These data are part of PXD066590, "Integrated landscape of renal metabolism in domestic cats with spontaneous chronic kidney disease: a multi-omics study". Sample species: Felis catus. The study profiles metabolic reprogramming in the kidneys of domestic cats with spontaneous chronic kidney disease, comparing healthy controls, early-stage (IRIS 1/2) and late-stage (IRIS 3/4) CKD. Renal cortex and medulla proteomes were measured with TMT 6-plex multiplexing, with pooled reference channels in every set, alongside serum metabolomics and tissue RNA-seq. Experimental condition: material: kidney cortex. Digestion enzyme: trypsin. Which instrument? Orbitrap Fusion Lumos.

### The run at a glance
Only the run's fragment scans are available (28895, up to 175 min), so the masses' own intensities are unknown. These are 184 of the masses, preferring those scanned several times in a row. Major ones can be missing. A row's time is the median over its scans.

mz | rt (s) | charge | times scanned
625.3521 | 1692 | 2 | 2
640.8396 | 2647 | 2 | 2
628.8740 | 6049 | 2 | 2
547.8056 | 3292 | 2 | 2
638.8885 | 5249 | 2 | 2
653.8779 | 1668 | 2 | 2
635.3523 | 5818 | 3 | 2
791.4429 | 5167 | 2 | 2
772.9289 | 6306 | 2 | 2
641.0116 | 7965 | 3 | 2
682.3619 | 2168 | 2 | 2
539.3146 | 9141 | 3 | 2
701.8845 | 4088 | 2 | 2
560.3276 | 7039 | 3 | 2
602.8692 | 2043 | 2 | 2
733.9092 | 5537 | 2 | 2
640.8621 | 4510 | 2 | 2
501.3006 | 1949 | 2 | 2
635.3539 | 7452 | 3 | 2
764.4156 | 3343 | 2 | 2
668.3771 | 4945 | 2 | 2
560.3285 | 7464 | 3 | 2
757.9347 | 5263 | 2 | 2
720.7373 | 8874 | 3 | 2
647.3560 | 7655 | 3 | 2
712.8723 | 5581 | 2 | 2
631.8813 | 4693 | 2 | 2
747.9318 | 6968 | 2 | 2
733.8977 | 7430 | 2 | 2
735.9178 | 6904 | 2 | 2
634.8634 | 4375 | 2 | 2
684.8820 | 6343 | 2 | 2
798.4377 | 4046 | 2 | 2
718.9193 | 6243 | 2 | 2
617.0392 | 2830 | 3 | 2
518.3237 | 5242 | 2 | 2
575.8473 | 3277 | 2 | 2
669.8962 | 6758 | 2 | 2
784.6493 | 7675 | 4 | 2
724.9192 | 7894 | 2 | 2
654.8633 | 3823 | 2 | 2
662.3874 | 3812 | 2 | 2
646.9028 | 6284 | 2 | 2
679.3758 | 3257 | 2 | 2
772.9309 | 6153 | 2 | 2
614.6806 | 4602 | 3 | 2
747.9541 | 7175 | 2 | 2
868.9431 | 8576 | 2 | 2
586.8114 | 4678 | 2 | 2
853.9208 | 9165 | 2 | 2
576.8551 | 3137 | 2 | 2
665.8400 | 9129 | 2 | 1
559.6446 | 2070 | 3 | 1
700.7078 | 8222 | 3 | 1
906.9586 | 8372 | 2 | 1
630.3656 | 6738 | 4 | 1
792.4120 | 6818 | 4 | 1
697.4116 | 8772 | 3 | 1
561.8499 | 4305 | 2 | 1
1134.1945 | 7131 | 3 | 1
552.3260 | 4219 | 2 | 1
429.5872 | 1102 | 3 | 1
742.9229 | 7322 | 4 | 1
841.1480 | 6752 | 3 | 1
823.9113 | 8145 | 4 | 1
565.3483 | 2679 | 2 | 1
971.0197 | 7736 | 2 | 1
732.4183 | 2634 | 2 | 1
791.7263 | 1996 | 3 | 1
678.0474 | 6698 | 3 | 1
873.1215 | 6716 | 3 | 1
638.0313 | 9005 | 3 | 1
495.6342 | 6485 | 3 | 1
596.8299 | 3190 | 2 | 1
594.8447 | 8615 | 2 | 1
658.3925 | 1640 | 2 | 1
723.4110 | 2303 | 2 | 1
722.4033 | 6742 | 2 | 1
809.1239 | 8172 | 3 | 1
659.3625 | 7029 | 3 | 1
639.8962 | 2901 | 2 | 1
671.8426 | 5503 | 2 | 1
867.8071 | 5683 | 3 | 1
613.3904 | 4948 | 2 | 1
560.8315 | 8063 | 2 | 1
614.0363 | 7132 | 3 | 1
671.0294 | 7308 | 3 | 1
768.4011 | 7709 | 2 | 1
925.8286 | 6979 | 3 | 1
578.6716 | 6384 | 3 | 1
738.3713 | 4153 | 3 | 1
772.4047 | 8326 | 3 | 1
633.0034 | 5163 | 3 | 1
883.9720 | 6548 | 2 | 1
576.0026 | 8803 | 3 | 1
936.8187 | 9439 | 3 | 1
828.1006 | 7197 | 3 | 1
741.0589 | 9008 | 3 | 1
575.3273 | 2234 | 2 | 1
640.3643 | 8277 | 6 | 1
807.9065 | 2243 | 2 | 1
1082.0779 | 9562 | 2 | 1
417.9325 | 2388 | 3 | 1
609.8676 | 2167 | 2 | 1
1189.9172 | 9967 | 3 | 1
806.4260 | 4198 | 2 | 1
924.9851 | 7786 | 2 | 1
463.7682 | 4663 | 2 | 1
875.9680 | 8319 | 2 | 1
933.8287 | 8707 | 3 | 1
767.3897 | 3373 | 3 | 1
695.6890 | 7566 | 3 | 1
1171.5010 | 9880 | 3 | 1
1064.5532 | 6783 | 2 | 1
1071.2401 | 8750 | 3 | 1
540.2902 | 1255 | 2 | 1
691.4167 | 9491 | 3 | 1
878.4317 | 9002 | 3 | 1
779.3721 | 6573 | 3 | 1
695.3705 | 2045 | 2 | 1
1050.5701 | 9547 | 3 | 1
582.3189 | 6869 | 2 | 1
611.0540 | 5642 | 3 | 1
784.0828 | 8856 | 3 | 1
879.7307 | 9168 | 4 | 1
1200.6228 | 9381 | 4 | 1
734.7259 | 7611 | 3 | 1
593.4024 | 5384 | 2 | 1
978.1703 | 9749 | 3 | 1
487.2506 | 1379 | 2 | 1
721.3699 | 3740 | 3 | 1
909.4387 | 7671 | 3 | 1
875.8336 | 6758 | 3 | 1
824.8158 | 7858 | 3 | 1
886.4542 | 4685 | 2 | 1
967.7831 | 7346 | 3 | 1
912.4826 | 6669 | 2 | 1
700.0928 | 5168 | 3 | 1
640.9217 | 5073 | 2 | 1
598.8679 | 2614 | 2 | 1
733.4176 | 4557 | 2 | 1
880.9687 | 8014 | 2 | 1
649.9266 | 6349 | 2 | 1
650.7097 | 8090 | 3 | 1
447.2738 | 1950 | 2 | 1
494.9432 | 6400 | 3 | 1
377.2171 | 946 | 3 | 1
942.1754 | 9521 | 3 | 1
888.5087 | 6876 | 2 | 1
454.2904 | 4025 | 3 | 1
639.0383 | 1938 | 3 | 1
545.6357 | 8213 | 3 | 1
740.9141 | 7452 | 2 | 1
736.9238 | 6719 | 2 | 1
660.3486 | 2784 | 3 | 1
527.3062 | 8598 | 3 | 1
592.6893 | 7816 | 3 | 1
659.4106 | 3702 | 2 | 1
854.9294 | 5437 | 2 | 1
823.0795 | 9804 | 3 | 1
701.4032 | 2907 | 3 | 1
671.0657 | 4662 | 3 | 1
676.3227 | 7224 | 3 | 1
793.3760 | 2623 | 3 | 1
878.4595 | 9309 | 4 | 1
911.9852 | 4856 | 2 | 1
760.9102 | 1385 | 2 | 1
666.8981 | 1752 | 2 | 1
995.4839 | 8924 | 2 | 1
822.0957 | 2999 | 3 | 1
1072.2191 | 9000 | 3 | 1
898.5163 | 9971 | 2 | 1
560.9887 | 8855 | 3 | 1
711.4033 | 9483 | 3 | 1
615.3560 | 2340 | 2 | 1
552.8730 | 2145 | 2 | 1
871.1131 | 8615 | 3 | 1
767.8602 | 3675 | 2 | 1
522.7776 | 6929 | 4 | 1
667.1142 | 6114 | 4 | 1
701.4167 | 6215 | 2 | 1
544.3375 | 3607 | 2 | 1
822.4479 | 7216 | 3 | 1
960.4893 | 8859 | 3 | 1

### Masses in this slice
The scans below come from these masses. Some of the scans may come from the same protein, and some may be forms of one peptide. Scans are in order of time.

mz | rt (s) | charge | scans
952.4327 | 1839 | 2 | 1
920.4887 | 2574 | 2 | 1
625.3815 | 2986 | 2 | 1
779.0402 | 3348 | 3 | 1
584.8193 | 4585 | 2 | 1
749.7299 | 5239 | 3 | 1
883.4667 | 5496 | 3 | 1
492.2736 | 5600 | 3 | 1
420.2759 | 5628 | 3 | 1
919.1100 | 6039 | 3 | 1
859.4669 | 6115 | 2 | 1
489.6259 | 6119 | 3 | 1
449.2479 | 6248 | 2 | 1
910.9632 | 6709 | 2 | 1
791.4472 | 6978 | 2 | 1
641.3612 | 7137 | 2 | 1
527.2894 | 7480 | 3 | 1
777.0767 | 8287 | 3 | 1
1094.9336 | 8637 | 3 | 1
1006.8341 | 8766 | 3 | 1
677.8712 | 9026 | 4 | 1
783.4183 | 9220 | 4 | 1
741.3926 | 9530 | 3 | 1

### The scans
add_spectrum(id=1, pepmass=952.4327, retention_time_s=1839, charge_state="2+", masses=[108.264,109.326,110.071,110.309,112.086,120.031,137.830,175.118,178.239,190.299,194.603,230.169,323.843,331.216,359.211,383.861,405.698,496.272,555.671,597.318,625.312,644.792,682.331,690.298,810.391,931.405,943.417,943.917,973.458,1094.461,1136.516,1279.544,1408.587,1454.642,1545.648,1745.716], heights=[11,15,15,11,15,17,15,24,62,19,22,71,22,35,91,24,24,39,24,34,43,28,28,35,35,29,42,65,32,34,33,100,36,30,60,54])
First choice: [+229.1629]-EHEGQYYC[+57.0215]TAFNR (99%)
Ion assignments: 110.071 imm(H), 112.086 imm(R-NH3), 175.118 y1+, 230.169 intact tag, 331.216 a1+, 359.211 b1+, 496.272 b2+, 597.318 a3+, 625.312 b3+, 682.331 b4+, 690.298 b9-H2O++, 810.391 b5+, 931.405 y7+, 943.417 precursor-H2O++, 943.917 precursor-NH3++, 973.458 b6+, 1094.461 y8+, 1136.516 b7+, 1279.544 y10+, 1408.587 y11+, 1545.648 y12+

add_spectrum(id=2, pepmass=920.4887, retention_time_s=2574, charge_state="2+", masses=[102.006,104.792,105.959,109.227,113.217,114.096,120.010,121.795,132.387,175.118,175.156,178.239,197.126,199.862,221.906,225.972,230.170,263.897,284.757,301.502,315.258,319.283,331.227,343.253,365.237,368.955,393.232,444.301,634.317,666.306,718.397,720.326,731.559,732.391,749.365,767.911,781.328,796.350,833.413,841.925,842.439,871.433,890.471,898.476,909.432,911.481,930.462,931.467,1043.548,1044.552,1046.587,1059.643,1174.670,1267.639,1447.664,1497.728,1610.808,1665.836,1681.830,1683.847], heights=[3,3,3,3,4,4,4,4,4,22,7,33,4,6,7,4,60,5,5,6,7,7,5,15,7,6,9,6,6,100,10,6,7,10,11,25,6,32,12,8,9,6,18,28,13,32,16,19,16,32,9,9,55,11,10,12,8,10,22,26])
First choice: [+229.1629]-LTEK[+229.1629]EDTGMAMR (99%)
Ion assignments: 175.118 y1+, 230.170 intact tag, 315.258 a1+, 343.253 b1+, 444.301 b2+, 634.317 y9++, 666.306 y6+, 732.391 b9++, 749.365 y11++, 767.911 b10++, 781.328 y7+, 911.481 precursor-H2O++, 1059.643 b5+, 1174.670 b6+, 1267.639 y9+, 1497.728 y11+, 1665.836 b11+

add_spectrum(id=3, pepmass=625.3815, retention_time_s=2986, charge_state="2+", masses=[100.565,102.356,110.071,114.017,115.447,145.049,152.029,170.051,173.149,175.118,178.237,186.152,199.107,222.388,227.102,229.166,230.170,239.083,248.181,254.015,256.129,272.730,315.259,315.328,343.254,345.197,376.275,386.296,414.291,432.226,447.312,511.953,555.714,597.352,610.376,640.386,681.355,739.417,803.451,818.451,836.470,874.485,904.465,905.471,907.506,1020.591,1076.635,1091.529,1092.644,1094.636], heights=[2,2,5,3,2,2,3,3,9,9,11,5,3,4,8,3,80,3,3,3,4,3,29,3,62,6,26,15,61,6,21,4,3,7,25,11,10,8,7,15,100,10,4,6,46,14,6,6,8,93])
First choice: [+229.1629]-LAPEYAK[+229.1629] (99%)
Ion assignments: 199.107 internal-PE-CO, 227.102 internal-PE, 230.170 intact tag, 315.259 a1+, 343.254 b1+, 376.275 y1+, 386.296 a2+, 414.291 b2+, 447.312 y2+, 610.376 y3+, 640.386 b4+, 739.417 y4+, 803.451 b5+, 836.470 y5+, 874.485 b6+, 907.506 y6+

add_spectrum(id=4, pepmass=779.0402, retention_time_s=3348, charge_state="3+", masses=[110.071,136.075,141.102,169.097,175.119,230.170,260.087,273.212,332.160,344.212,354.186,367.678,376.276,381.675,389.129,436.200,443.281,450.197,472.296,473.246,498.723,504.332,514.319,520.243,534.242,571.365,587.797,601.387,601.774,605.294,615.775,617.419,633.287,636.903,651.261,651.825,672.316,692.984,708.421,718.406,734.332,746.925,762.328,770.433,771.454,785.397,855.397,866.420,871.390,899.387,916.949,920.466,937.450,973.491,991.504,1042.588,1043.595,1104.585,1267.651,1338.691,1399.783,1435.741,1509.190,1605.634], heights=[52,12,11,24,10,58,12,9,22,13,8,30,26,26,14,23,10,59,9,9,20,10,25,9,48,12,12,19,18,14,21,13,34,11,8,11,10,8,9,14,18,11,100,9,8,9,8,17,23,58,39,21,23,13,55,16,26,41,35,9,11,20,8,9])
First choice: [+229.1629]-C[+57.0215]NEEHPAYLASDEITTVR as its M+1 isotope (90%)
Ion assignments: 110.071 imm(H), 136.075 imm(Y), 141.102 internal-PA-CO, 169.097 internal-PA, 175.119 y1+, 230.170 intact tag, 332.160 internal-PAY, 450.197 b5++, 498.723 b6++, 534.242 b7++, 605.294 a3+, 615.775 b8++, 633.287 b3+, 672.316 b9++, 718.406 y6+, 734.332 a4+, 762.328 b4+, 871.390 a5+, 899.387 b5+, 920.466 y8+, 973.491 y9-H2O+, 991.504 y9+, 1104.585 y10+, 1267.651 y11+, 1338.691 y12+, 1435.741 y13+

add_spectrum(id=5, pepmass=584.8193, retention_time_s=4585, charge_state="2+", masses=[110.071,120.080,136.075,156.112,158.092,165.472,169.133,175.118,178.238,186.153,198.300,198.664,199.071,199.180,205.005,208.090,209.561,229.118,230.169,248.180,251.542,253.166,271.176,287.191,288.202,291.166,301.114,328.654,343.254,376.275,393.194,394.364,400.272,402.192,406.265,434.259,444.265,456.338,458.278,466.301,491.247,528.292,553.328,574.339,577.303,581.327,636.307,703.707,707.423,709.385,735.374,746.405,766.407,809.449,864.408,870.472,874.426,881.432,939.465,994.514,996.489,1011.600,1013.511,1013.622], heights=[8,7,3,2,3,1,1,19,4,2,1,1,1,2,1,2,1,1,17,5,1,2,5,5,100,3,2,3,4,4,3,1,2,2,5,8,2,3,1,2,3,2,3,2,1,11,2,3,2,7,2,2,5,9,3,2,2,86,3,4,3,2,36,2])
First choice: [+229.1629]-GFFQGDIR (99%)
Ion assignments: 120.080 imm(F), 158.092 y1-NH3+, 175.118 y1+, 229.118 internal-DI, 230.169 intact tag, 271.176 y2-NH3+, 287.191 b1+, 288.202 y2+, 301.114 internal-QGD, 406.265 a2+, 434.259 b2+, 553.328 a3+, 581.327 b3+, 709.385 b4+, 735.374 y6+, 766.407 b5+, 864.408 b6-NH3+, 881.432 b6+, 994.514 b7+

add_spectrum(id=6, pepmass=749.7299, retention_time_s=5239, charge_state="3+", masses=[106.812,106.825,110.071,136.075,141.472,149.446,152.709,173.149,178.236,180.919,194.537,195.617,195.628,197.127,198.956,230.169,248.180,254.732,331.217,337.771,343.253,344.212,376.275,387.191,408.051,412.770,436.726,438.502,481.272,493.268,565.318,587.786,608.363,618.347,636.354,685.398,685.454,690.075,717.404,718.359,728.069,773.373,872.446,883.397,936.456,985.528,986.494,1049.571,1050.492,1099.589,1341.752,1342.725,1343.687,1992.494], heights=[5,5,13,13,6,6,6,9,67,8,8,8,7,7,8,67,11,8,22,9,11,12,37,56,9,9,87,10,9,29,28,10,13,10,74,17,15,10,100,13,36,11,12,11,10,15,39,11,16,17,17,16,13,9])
First choice: [+229.1629]-NHYEVLVLGGGSGGITM[+15.9949]AAR (90%)
Ion assignments: 110.071 imm(H), 136.075 imm(Y), 230.169 intact tag, 344.212 b1+, 387.191 b4++, 436.726 b5++, 481.272 b2+, 493.268 b6++, 718.359 y7-NH3+, 773.373 b4+, 872.446 b5+, 936.456 y10+, 985.528 b6+, 986.494 y12-CH4SO+, 1050.492 y12+, 1099.589 y13-CH4SO+

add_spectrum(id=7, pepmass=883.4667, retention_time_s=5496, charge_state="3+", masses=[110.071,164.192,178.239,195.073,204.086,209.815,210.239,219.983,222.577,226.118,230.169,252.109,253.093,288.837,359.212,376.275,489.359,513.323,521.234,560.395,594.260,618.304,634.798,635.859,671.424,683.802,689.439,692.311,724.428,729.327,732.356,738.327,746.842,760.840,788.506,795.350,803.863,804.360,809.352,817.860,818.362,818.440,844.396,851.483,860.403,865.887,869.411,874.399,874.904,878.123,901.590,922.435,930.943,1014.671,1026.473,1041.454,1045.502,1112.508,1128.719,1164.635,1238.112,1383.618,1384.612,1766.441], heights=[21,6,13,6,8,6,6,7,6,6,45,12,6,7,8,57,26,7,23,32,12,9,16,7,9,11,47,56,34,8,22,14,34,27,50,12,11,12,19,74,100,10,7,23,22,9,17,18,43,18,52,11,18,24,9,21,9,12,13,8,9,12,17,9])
First choice: [+229.1629]-EC[+57.0215]VNHGDLNDHNILVEAIK[+229.1629] (99%)
Ion assignments: 110.071 imm(H), 230.169 intact tag, 252.109 internal-NH, 253.093 internal-DH, 359.212 b1+, 376.275 y1+, 489.359 y2+, 521.234 b7++, 560.395 y3+, 634.798 b9++, 671.424 y4-H2O+, 683.802 b10-NH3++, 689.439 y4+, 692.311 b10++, 732.356 b4+, 760.840 b11++, 788.506 y5+, 809.352 b12-NH3++, 817.860 b12++, 818.362 b12++ isotope, 865.887 b13-NH3++, 869.411 b5+, 874.399 b13++, 901.590 y6+, 922.435 b14-NH3++, 930.943 b14++, 1014.671 y7+, 1041.454 b7+, 1128.719 y8+, 1383.618 b10+, 1384.612 b10+ isotope

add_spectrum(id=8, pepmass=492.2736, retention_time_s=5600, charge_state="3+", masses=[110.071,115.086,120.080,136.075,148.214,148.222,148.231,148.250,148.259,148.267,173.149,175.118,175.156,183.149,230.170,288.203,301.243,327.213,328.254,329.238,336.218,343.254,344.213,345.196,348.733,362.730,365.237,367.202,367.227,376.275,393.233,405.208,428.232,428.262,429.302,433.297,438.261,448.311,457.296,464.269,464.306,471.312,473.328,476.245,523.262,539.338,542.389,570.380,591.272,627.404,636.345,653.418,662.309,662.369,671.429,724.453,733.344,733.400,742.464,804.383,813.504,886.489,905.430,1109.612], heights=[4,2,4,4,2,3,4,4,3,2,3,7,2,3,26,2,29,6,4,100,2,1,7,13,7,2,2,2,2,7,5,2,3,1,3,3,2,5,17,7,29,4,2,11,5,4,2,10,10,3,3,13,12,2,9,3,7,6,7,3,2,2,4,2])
First choice: [+229.1629]-NLLTAAADATER (99%)
Ion assignments: 175.118 y1+, 230.170 intact tag, 344.213 b1+, 405.208 y3+, 429.302 a2+, 457.296 b2+, 476.245 y4+, 542.389 a3+, 570.380 b3+, 591.272 y5+, 653.418 b4-H2O+, 662.309 y6+, 671.429 b4+, 724.453 b5-H2O+, 733.344 y7+, 742.464 b5+, 804.383 y8+, 813.504 b6+, 905.430 y9+

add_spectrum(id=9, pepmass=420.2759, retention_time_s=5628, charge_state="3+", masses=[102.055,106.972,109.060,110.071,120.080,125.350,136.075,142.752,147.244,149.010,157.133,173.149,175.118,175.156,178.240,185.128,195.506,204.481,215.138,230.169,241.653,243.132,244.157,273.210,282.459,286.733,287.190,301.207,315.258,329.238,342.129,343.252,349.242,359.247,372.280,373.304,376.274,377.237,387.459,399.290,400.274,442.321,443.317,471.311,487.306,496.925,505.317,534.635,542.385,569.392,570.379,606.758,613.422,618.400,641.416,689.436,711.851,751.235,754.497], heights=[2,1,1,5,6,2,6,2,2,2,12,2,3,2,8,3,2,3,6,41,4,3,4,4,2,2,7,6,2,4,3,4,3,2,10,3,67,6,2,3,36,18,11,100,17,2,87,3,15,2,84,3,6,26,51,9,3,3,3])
First choice: [+229.1629]-GLAVALEK[+229.1629] (99%)
Ion assignments: 102.055 imm(E), 157.133 internal-LA-CO, 185.128 internal-LA, 215.138 internal-LE-CO, 230.169 intact tag, 243.132 internal-LE, 244.157 y2-H2O++, 287.190 b1+, 359.247 y1-NH3+, 372.280 a2+, 376.274 y1+, 400.274 b2+, 443.317 a3+, 471.311 b3+, 487.306 y2-H2O+, 505.317 y2+, 542.385 a4+, 570.379 b4+, 613.422 a5+, 618.400 y3+, 641.416 b5+, 689.436 y4+, 754.497 b6+

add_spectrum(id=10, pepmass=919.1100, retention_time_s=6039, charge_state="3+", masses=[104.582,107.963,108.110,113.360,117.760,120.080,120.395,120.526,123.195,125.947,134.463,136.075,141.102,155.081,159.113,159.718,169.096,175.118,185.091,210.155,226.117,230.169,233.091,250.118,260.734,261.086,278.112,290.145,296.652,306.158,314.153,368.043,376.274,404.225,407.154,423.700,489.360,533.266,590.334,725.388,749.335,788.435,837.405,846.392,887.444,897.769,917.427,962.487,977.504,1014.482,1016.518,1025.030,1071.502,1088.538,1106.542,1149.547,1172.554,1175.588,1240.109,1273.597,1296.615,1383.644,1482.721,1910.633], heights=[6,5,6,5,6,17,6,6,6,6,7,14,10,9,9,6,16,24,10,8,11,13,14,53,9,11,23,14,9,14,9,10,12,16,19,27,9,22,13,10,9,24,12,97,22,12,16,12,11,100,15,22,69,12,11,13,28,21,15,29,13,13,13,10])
First choice: NYEASVDRLTFSVTTGPAPSEEAGTR (99%)
Ion assignments: 120.080 imm(F), 136.075 imm(Y), 141.102 internal-PA-CO, 155.081 internal-GP, 169.096 internal-PA, 175.118 y1+, 185.091 internal-PS, 226.117 internal-GPA, 250.118 a2+, 261.086 b2-NH3+, 278.112 b2+, 404.225 y4+, 407.154 b3+, 423.700 y8++, 533.266 y5+, 749.335 y7+, 846.392 y8+, 917.427 y9+, 1014.482 y10+, 1071.502 y11+, 1149.547 b10+, 1172.554 y12+, 1273.597 y13+, 1296.615 b11+, 1383.644 b12+, 1482.721 b13+

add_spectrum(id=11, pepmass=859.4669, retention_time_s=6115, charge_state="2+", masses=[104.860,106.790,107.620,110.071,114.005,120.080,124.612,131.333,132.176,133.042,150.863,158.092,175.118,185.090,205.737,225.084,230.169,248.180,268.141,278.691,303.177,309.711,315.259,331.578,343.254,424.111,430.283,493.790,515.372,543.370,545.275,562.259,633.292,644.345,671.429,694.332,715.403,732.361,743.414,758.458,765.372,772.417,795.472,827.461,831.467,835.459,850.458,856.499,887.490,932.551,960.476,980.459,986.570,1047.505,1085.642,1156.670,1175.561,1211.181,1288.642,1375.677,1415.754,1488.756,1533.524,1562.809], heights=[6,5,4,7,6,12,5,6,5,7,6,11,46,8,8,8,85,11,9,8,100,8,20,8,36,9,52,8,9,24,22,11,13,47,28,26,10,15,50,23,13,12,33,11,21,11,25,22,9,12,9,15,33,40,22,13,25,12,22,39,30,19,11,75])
First choice: [+229.1629]-LSLQSVEVAGSDGAR (99%)
Ion assignments: 158.092 y1-NH3+, 175.118 y1+, 230.169 intact tag, 303.177 y3+, 315.259 a1+, 343.254 b1+, 430.283 b2+, 515.372 a3+, 543.370 b3+, 562.259 y6+, 633.292 y7+, 671.429 b4+, 732.361 y8+, 758.458 b5+, 850.458 precursor-H2O++, 960.476 y10+, 986.570 b7+, 1047.505 y11+, 1085.642 b8+, 1156.670 b9+, 1175.561 y12+, 1288.642 y13+, 1375.677 y14+, 1415.754 b12+

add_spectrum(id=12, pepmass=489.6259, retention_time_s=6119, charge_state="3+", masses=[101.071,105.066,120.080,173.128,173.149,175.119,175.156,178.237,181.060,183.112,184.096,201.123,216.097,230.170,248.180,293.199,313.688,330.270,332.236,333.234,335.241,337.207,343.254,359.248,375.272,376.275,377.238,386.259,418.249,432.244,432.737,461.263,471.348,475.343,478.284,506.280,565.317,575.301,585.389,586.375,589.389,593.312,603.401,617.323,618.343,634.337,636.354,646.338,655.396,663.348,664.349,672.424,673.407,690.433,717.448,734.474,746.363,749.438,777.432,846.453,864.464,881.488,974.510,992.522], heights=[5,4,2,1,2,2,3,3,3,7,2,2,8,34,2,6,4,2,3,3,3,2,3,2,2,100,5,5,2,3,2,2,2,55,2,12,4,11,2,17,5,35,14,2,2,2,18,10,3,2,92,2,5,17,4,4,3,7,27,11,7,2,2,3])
First choice: [+229.1629]-FESALSQVK[+229.1629] (99%)
Ion assignments: 101.071 imm(Q), 120.080 imm(F), 173.128 internal-LS-CO, 183.112 internal-LS-H2O, 201.123 internal-LS, 216.097 internal-SQ, 230.170 intact tag, 337.207 y4-NH3++, 359.248 y1-NH3+, 376.275 y1+, 377.238 b1+, 475.343 y2+, 478.284 a2+, 506.280 b2+, 565.317 a3+, 575.301 b3-H2O+, 585.389 y3-H2O+, 586.375 y3-NH3+, 593.312 b3+, 603.401 y3+, 636.354 a4+, 646.338 b4-H2O+, 664.349 b4+, 672.424 y4-H2O+, 673.407 y4-NH3+, 690.433 y4+, 749.438 a5+, 777.432 b5+, 846.453 b6-H2O+, 864.464 b6+, 974.510 b7-H2O+, 992.522 b7+

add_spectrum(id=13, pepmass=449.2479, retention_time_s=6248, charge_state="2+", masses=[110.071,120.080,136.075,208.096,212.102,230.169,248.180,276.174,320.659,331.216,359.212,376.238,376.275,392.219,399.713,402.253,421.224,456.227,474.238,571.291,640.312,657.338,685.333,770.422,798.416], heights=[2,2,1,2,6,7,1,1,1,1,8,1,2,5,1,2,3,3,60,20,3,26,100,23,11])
First choice: [+42.0106]-ERAAGPVR (60%)
Ion assignments: none made

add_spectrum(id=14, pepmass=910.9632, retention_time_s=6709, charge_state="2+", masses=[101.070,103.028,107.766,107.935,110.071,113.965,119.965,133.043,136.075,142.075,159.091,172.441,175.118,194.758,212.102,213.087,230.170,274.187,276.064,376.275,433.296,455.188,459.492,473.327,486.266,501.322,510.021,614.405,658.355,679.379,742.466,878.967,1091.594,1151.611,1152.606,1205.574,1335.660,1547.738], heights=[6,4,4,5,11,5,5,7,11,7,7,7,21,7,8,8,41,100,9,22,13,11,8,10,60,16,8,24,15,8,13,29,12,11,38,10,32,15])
First choice: [+229.1629]-GTLIQFSDEDPDVR (99%)
Ion assignments: 101.070 imm(Q), 175.118 y1+, 213.087 internal-DP, 230.170 intact tag, 274.187 y2+, 473.327 a3+, 486.266 y4+, 501.322 b3+, 614.405 b4+, 742.466 b5+, 1091.594 b8+, 1335.660 b10+, 1547.738 b12+

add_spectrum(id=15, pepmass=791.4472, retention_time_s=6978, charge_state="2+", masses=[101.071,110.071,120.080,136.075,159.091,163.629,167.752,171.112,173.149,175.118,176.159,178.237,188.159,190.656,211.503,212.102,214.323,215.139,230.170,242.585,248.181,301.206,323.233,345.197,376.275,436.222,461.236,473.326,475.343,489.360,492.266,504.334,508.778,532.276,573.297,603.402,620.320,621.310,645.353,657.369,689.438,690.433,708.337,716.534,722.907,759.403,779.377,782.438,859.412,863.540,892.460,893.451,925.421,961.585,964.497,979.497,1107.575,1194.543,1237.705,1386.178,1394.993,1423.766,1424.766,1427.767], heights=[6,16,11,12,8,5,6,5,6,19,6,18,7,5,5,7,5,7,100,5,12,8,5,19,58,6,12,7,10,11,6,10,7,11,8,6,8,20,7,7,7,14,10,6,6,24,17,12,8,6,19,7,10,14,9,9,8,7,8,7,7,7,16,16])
Compared with scan 12, the neutral mass is about 115.02 Da heavier. Recurring here: scan 12's y1+, y2+, y3+ and y4+. Moved by the same mass: that scan's b1+ to 492.266 (b2+ here), b2+ to 621.310 (b3+ here), b3+ to 708.337 (b4+ here), b4+ to 779.377 (b5+ here), b5+ to 892.460 (b6+ here).
First choice: [+229.1629]-DFESALSQVK[+229.1629] (99%)
Ion assignments: 101.071 imm(Q), 120.080 imm(F), 230.170 intact tag, 345.197 b1+, 376.275 y1+, 475.343 y2+, 492.266 b2+, 603.402 y3+, 621.310 b3+, 690.433 y4+, 708.337 b4+, 779.377 b5+, 782.438 precursor-H2O++, 892.460 b6+, 893.451 b6+ isotope, 961.585 y7+, 979.497 b7+, 1237.705 y9+

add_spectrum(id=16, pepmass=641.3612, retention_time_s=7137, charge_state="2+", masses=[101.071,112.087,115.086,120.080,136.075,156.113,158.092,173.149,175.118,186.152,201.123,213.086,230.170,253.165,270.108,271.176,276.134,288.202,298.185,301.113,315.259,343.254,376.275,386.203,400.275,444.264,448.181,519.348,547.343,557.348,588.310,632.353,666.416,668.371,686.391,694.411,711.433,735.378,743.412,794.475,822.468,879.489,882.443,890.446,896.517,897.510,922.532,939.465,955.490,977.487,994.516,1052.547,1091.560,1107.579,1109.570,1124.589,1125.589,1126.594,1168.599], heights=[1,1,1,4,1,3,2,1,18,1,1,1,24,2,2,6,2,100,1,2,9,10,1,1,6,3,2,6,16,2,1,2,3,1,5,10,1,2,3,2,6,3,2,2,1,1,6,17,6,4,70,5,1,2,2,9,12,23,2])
Against scan 5, the neutral mass is about 113.08 Da heavier. The peaks in common include scan 5's y1+, y2+ and y6+. Moved by the same mass: that scan's b1+ to 400.275 (b2+ here), b2+ to 547.343 (b3+ here), b3+ to 694.411 (b4+ here), b4+ to 822.468 (b5+ here), b5+ to 879.489 (b6+ here).
First choice: [+229.1629]-IGFFQGDIR (99%)
Ion assignments: 101.071 imm(Q), 112.087 imm(R-NH3), 120.080 imm(F), 158.092 y1-NH3+, 175.118 y1+, 230.170 intact tag, 271.176 y2-NH3+, 276.134 internal-FQ, 288.202 y2+, 301.113 internal-QGD, 315.259 a1+, 343.254 b1+, 386.203 y3-NH3+, 400.275 b2+, 448.181 internal-FQGD, 519.348 a3+, 547.343 b3+, 588.310 y5+, 632.353 precursor-H2O++, 666.416 a4+, 694.411 b4+, 735.378 y6+, 794.475 a5+, 822.468 b5+, 879.489 b6+, 882.443 y7+, 939.465 y8+, 977.487 b7-NH3+, 994.516 b7+

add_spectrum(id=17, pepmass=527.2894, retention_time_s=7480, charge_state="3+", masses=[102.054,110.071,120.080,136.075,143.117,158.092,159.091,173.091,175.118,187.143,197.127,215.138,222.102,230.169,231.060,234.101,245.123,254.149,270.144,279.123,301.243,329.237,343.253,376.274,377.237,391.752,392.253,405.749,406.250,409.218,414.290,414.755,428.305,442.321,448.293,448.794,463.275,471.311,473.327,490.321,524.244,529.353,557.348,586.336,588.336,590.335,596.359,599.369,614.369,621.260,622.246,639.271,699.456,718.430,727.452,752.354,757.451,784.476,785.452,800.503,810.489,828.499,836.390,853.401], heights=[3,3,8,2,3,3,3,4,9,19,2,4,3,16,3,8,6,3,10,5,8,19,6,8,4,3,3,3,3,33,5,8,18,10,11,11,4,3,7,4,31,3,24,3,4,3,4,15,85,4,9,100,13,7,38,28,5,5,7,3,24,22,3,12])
First choice: [+229.1629]-VVEGLTIN[+0.9840]DFSR (90%)
Ion assignments: 102.054 imm(E), 120.080 imm(F), 158.092 y1-NH3+, 175.118 y1+, 187.143 internal-LT-CO, 197.127 internal-LT-H2O, 215.138 internal-LT, 230.169 intact tag, 231.060 internal-N[+0.9840]D, 245.123 y2-NH3+, 301.243 a1+, 329.237 b1+, 409.218 y3+, 428.305 b2+, 524.244 y4+, 529.353 a3+, 557.348 b3+, 596.359 b4-H2O+, 614.369 b4+, 621.260 y5-H2O+, 622.246 y5-NH3+, 639.271 y5+, 699.456 a5+, 727.452 b5+, 752.354 y6+, 800.503 a6+, 810.489 b6-H2O+, 828.499 b6+, 853.401 y7+

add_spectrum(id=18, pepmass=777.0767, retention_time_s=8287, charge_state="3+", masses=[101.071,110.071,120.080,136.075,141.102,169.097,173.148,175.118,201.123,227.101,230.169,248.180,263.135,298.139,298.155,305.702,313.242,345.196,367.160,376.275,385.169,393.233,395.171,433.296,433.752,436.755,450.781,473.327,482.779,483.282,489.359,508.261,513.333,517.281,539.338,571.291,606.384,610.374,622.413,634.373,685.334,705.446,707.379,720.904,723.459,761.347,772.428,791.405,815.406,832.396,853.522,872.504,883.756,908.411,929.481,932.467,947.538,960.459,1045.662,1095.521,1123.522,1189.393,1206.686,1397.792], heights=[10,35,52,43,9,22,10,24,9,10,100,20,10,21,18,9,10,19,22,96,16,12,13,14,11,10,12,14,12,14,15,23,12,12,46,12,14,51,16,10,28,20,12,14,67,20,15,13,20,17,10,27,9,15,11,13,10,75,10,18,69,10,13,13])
First choice: [+229.1629]-DPENFQYPAESVLAYK[+229.1629] (99%)
Ion assignments: 101.071 imm(Q), 120.080 imm(F), 136.075 imm(Y), 141.102 internal-PA-CO, 169.097 internal-PA, 227.101 internal-PE, 230.169 intact tag, 298.139 internal-PAE, 345.196 b1+, 376.275 y1+, 385.169 internal-PAES, 539.338 y2+, 571.291 b3+, 610.374 y3+, 685.334 b4+, 723.459 y4+, 832.396 b5+, 932.467 a6+, 960.459 b6+, 1095.521 a7+, 1123.522 b7+, 1206.686 y9+
Looks chimeric with: [+229.1629]-YDLGGLVMVK[+229.1629]/2 at m/z 776.96, with 508.261 b2+, 606.384 y3+, 705.446 y4+, 947.538 b7+, 1045.662 y8+

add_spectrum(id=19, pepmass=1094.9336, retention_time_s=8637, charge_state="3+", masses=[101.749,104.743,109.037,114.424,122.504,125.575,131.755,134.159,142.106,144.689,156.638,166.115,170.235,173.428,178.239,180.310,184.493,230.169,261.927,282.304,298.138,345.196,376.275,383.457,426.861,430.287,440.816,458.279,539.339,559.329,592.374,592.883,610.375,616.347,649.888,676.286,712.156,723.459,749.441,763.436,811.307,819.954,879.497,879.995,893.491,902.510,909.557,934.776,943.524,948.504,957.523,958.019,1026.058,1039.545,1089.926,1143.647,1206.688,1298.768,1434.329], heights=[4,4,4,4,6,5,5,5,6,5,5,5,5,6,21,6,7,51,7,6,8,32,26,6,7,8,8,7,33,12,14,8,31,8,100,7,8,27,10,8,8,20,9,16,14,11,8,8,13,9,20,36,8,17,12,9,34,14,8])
Compared with scan 18, the neutral mass is about 953.57 Da heavier. Shared peaks include scan 18's b1+, y1+, y2+, y3+, y4+ and y9+.
First choice: [+229.1629]-DITGPLK[+229.1629]DPENFQYPAESVLAYK[+229.1629] (99%)
Ion assignments: 230.169 intact tag, 298.138 internal-PAE, 345.196 b1+, 376.275 y1+, 430.287 a2+, 458.279 b2+, 539.339 y2+, 559.329 b3+, 592.374 b7++, 592.883 b7++ isotope, 610.375 y3+, 616.347 b4+, 649.888 b8++, 723.459 y4+, 819.954 b11++, 893.491 b12++, 909.557 y6+, 948.504 b13-H2O++, 957.523 b13++, 958.019 b13++ isotope, 1206.688 y9+, 1298.768 b8+

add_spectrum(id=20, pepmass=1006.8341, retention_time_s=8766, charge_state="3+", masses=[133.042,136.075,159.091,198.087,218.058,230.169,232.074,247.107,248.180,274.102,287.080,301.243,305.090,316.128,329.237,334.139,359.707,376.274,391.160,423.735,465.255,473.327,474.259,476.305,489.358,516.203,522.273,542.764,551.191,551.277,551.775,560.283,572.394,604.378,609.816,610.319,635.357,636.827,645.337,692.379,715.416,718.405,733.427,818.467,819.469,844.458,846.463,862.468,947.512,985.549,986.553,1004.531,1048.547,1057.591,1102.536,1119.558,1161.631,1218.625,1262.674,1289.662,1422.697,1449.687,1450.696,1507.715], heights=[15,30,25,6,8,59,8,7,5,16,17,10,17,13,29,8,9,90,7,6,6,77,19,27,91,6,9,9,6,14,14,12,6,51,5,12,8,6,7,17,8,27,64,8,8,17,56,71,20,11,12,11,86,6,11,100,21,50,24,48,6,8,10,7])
First choice: [+229.1629]-VFQNQTGDVAC[+57.0215]GSYTLWEEDLK[+229.1629] (99%)
Ion assignments: 133.042 imm(C(cam)), 136.075 imm(Y), 159.091 imm(W), 218.058 internal-C[+57.0215]G, 230.169 intact tag, 232.074 internal-AC[+57.0215], 274.102 internal-TGD, 287.080 internal-C[+57.0215]GS-H2O, 301.243 a1+, 305.090 internal-C[+57.0215]GS, 316.128 internal-WE, 329.237 b1+, 376.274 y1+, 476.305 b2+, 489.358 y2+, 715.416 y4-H2O+, 718.405 b4+, 733.427 y4+, 818.467 a5+, 819.469 a5+ isotope, 844.458 y5-H2O+, 846.463 b5+, 862.468 y5+, 947.512 b6+, 1004.531 b7+, 1048.547 y6+, 1102.536 b8-NH3+, 1119.558 b8+, 1161.631 y7+, 1218.625 b9+, 1262.674 y8+, 1289.662 b10+, 1449.687 b11+, 1450.696 b11+ isotope

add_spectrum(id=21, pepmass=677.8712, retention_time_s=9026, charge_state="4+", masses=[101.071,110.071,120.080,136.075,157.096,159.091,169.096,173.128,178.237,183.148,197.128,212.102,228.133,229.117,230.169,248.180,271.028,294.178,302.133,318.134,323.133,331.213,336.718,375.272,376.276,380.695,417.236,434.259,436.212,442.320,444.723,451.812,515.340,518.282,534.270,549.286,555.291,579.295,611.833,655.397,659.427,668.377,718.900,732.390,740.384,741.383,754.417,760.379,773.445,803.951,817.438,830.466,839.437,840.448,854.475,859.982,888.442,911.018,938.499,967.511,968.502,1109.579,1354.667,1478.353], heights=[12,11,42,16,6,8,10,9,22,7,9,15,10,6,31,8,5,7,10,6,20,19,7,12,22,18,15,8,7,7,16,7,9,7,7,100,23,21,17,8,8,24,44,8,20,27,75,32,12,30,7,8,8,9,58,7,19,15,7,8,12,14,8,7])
First choice: [+229.1629]-GFDPNQLTVATLLFEGDREK[+229.1629] (99%)
Ion assignments: 101.071 imm(Q), 120.080 imm(F), 212.102 internal-PN, 230.169 intact tag, 331.213 y3++, 376.276 y1+, 417.236 y5++, 434.259 b2+, 549.286 b3+, 555.291 y7++, 611.833 y8++, 668.377 y9++, 718.900 y10++, 732.390 a5+, 754.417 y11++, 760.379 b5+, 803.951 y12++, 854.475 y13++, 888.442 b6+, 911.018 y14++, 1109.579 y7+

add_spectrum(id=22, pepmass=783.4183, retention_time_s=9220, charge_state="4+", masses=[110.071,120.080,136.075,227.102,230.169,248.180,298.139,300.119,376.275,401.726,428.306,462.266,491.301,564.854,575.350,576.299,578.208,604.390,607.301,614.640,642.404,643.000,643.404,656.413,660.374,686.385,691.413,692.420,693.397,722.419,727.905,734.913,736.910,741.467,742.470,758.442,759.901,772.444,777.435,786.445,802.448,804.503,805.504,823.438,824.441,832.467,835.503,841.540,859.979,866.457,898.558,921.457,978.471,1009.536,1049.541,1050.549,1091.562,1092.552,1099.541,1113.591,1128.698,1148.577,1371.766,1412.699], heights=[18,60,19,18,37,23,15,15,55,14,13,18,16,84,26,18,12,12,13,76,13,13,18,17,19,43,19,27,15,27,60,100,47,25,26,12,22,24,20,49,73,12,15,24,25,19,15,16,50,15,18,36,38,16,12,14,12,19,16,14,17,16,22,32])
First choice: [+229.1629]-VVLDK[+229.1629]DPC[+57.0215]SVFPSDYDLFISLSR (99%)
Ion assignments: 120.080 imm(F), 136.075 imm(Y), 230.169 intact tag, 300.119 internal-PSD, 428.306 b2+, 462.266 y4+, 564.854 b6++, 575.350 y5+, 578.208 internal-PSDYD, 656.413 b4+, 693.397 b8++, 722.419 y6+, 727.905 b9-H2O++, 736.910 b9++, 777.435 b10-H2O++, 786.445 b10++, 835.503 y7+, 859.979 b11++, 1009.536 b14++, 1113.591 y9+, 1128.698 b6+, 1148.577 b16++, 1412.699 y12+
Looks chimeric with: [+229.1629]-TDITYPAGFMDVISIDK[+229.1629]/3 at m/z 782.09, with 376.275 y1+, 491.301 y2+, 604.390 y3+, 660.374 b4+, 691.413 y4+, 804.503 y5+, 823.438 b5+

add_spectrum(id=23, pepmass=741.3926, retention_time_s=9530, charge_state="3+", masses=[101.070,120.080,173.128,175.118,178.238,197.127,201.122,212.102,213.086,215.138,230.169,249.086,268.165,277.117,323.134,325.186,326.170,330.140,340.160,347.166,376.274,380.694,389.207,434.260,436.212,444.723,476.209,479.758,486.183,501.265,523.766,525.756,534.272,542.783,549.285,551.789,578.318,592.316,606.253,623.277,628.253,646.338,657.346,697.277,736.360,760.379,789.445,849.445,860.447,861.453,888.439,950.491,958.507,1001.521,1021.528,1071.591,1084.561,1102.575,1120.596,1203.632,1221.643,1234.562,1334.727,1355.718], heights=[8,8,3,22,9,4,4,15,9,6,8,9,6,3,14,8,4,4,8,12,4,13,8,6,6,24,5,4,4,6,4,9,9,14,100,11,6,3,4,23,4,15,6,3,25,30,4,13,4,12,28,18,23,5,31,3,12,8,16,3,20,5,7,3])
Compared with scan 21, this peptide measures about 486.30 Da lighter. Recurring here: scan 21's b2+, b3+, b5+ and b6+. Shifted by that mass: that scan's y7+ to 623.277 (y5+ here).
First choice: [+229.1629]-GFDPNQLTVATLLFEGDR (99%)
Ion assignments: 101.070 imm(Q), 120.080 imm(F), 173.128 internal-TV-CO, 175.118 y1+, 197.127 internal-LT-H2O, 201.122 internal-TV, 212.102 internal-PN, 213.086 internal-DP, 215.138 internal-LT, 230.169 intact tag, 277.117 internal-FE, 330.140 y3-NH3+, 340.160 internal-PNQ, 347.166 y3+, 434.260 b2+, 476.209 y4+, 549.285 b3+, 606.253 y5-NH3+, 623.277 y5+, 646.338 b4+, 736.360 y6+, 760.379 b5+, 849.445 y7+, 860.447 a6+, 888.439 b6+, 950.491 y8+, 1001.521 b7+, 1021.528 y9+, 1084.561 b8-H2O+, 1102.575 b8+, 1120.596 y10+, 1203.632 y11-H2O+, 1221.643 y11+, 1334.727 y12+, 1355.718 b11-H2O+

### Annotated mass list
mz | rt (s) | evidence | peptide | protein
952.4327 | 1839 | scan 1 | [+229.1629]-EHEGQYYC[+57.0215]TAFNR | PECAM1
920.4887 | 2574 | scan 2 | [+229.1629]-LTEK[+229.1629]EDTGMAMR | TGM2
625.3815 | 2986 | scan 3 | [+229.1629]-LAPEYAK[+229.1629] | P4HB
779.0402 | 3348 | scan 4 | [+229.1629]-C[+57.0215]NEEHPAYLASDEITTVR as its M+1 isotope | OPA1
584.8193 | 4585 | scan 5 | [+229.1629]-GFFQGDIR | ACSL1
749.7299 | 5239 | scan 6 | [+229.1629]-NHYEVLVLGGGSGGITM[+15.9949]AAR | CBLIF
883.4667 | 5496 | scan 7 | [+229.1629]-EC[+57.0215]VNHGDLNDHNILVEAIK[+229.1629] | HYKK
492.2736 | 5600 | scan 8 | [+229.1629]-NLLTAAADATER | ABCD1
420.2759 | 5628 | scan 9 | [+229.1629]-GLAVALEK[+229.1629] | GGT1
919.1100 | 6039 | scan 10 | NYEASVDRLTFSVTTGPAPSEEAGTR | TGM2
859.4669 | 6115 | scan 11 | [+229.1629]-LSLQSVEVAGSDGAR | ACSL1
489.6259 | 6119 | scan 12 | [+229.1629]-FESALSQVK[+229.1629] | ECI2
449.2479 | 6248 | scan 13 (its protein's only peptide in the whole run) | [+42.0106]-ERAAGPVR (uncertain) | CUX1, if the peptide is right (rests on one peptide)
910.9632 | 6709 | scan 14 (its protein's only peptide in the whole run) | [+229.1629]-GTLIQFSDEDPDVR | CSKMT (rests on one peptide)
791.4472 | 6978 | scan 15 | [+229.1629]-DFESALSQVK[+229.1629] | ECI2
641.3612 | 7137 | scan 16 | [+229.1629]-IGFFQGDIR | ACSL1
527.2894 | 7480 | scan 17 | [+229.1629]-VVEGLTIN[+0.9840]DFSR | MDH1
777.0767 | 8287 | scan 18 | [+229.1629]-DPENFQYPAESVLAYK[+229.1629] | NQO1
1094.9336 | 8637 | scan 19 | [+229.1629]-DITGPLK[+229.1629]DPENFQYPAESVLAYK[+229.1629] | NQO1
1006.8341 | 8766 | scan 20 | [+229.1629]-VFQNQTGDVAC[+57.0215]GSYTLWEEDLK[+229.1629] | GBA3
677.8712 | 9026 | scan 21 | [+229.1629]-GFDPNQLTVATLLFEGDREK[+229.1629] | AGPS
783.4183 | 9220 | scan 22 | [+229.1629]-VVLDK[+229.1629]DPC[+57.0215]SVFPSDYDLFISLSR | BST1
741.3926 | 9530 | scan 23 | [+229.1629]-GFDPNQLTVATLLFEGDR | AGPS

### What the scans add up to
- Scans 2 and 10: 2 peptides of Protein-glutamine gamma-glutamyltransferase 2 (TGM2, A0ABI7XZM1). These scans cover residues 152-177 and 568-579 of its 790 residues.
- Scans 5, 11 and 16: 3 peptides of Long-chain-fatty-acid--CoA ligase (ACSL1, A0ABI7X0L3). These scans cover residues 57-71 and 341-349 of its 698 residues.
- Scans 12 and 15: 2 peptides of Enoyl-CoA delta isomerase 2 (ECI2, A0ABI8A2R4). These scans cover residues 108-117 of its 482 residues.
- Scans 18 and 19: 2 peptides of NAD(P)H dehydrogenase [quinone] 1 (NQO1, A0ABI7WB18). These scans cover residues 55-77 of its 274 residues.
- Scans 21 and 23: 2 peptides of Alkylglycerone-phosphate synthase (AGPS, A0ABI7ZJI6). These scans cover residues 514-533 of its 715 residues.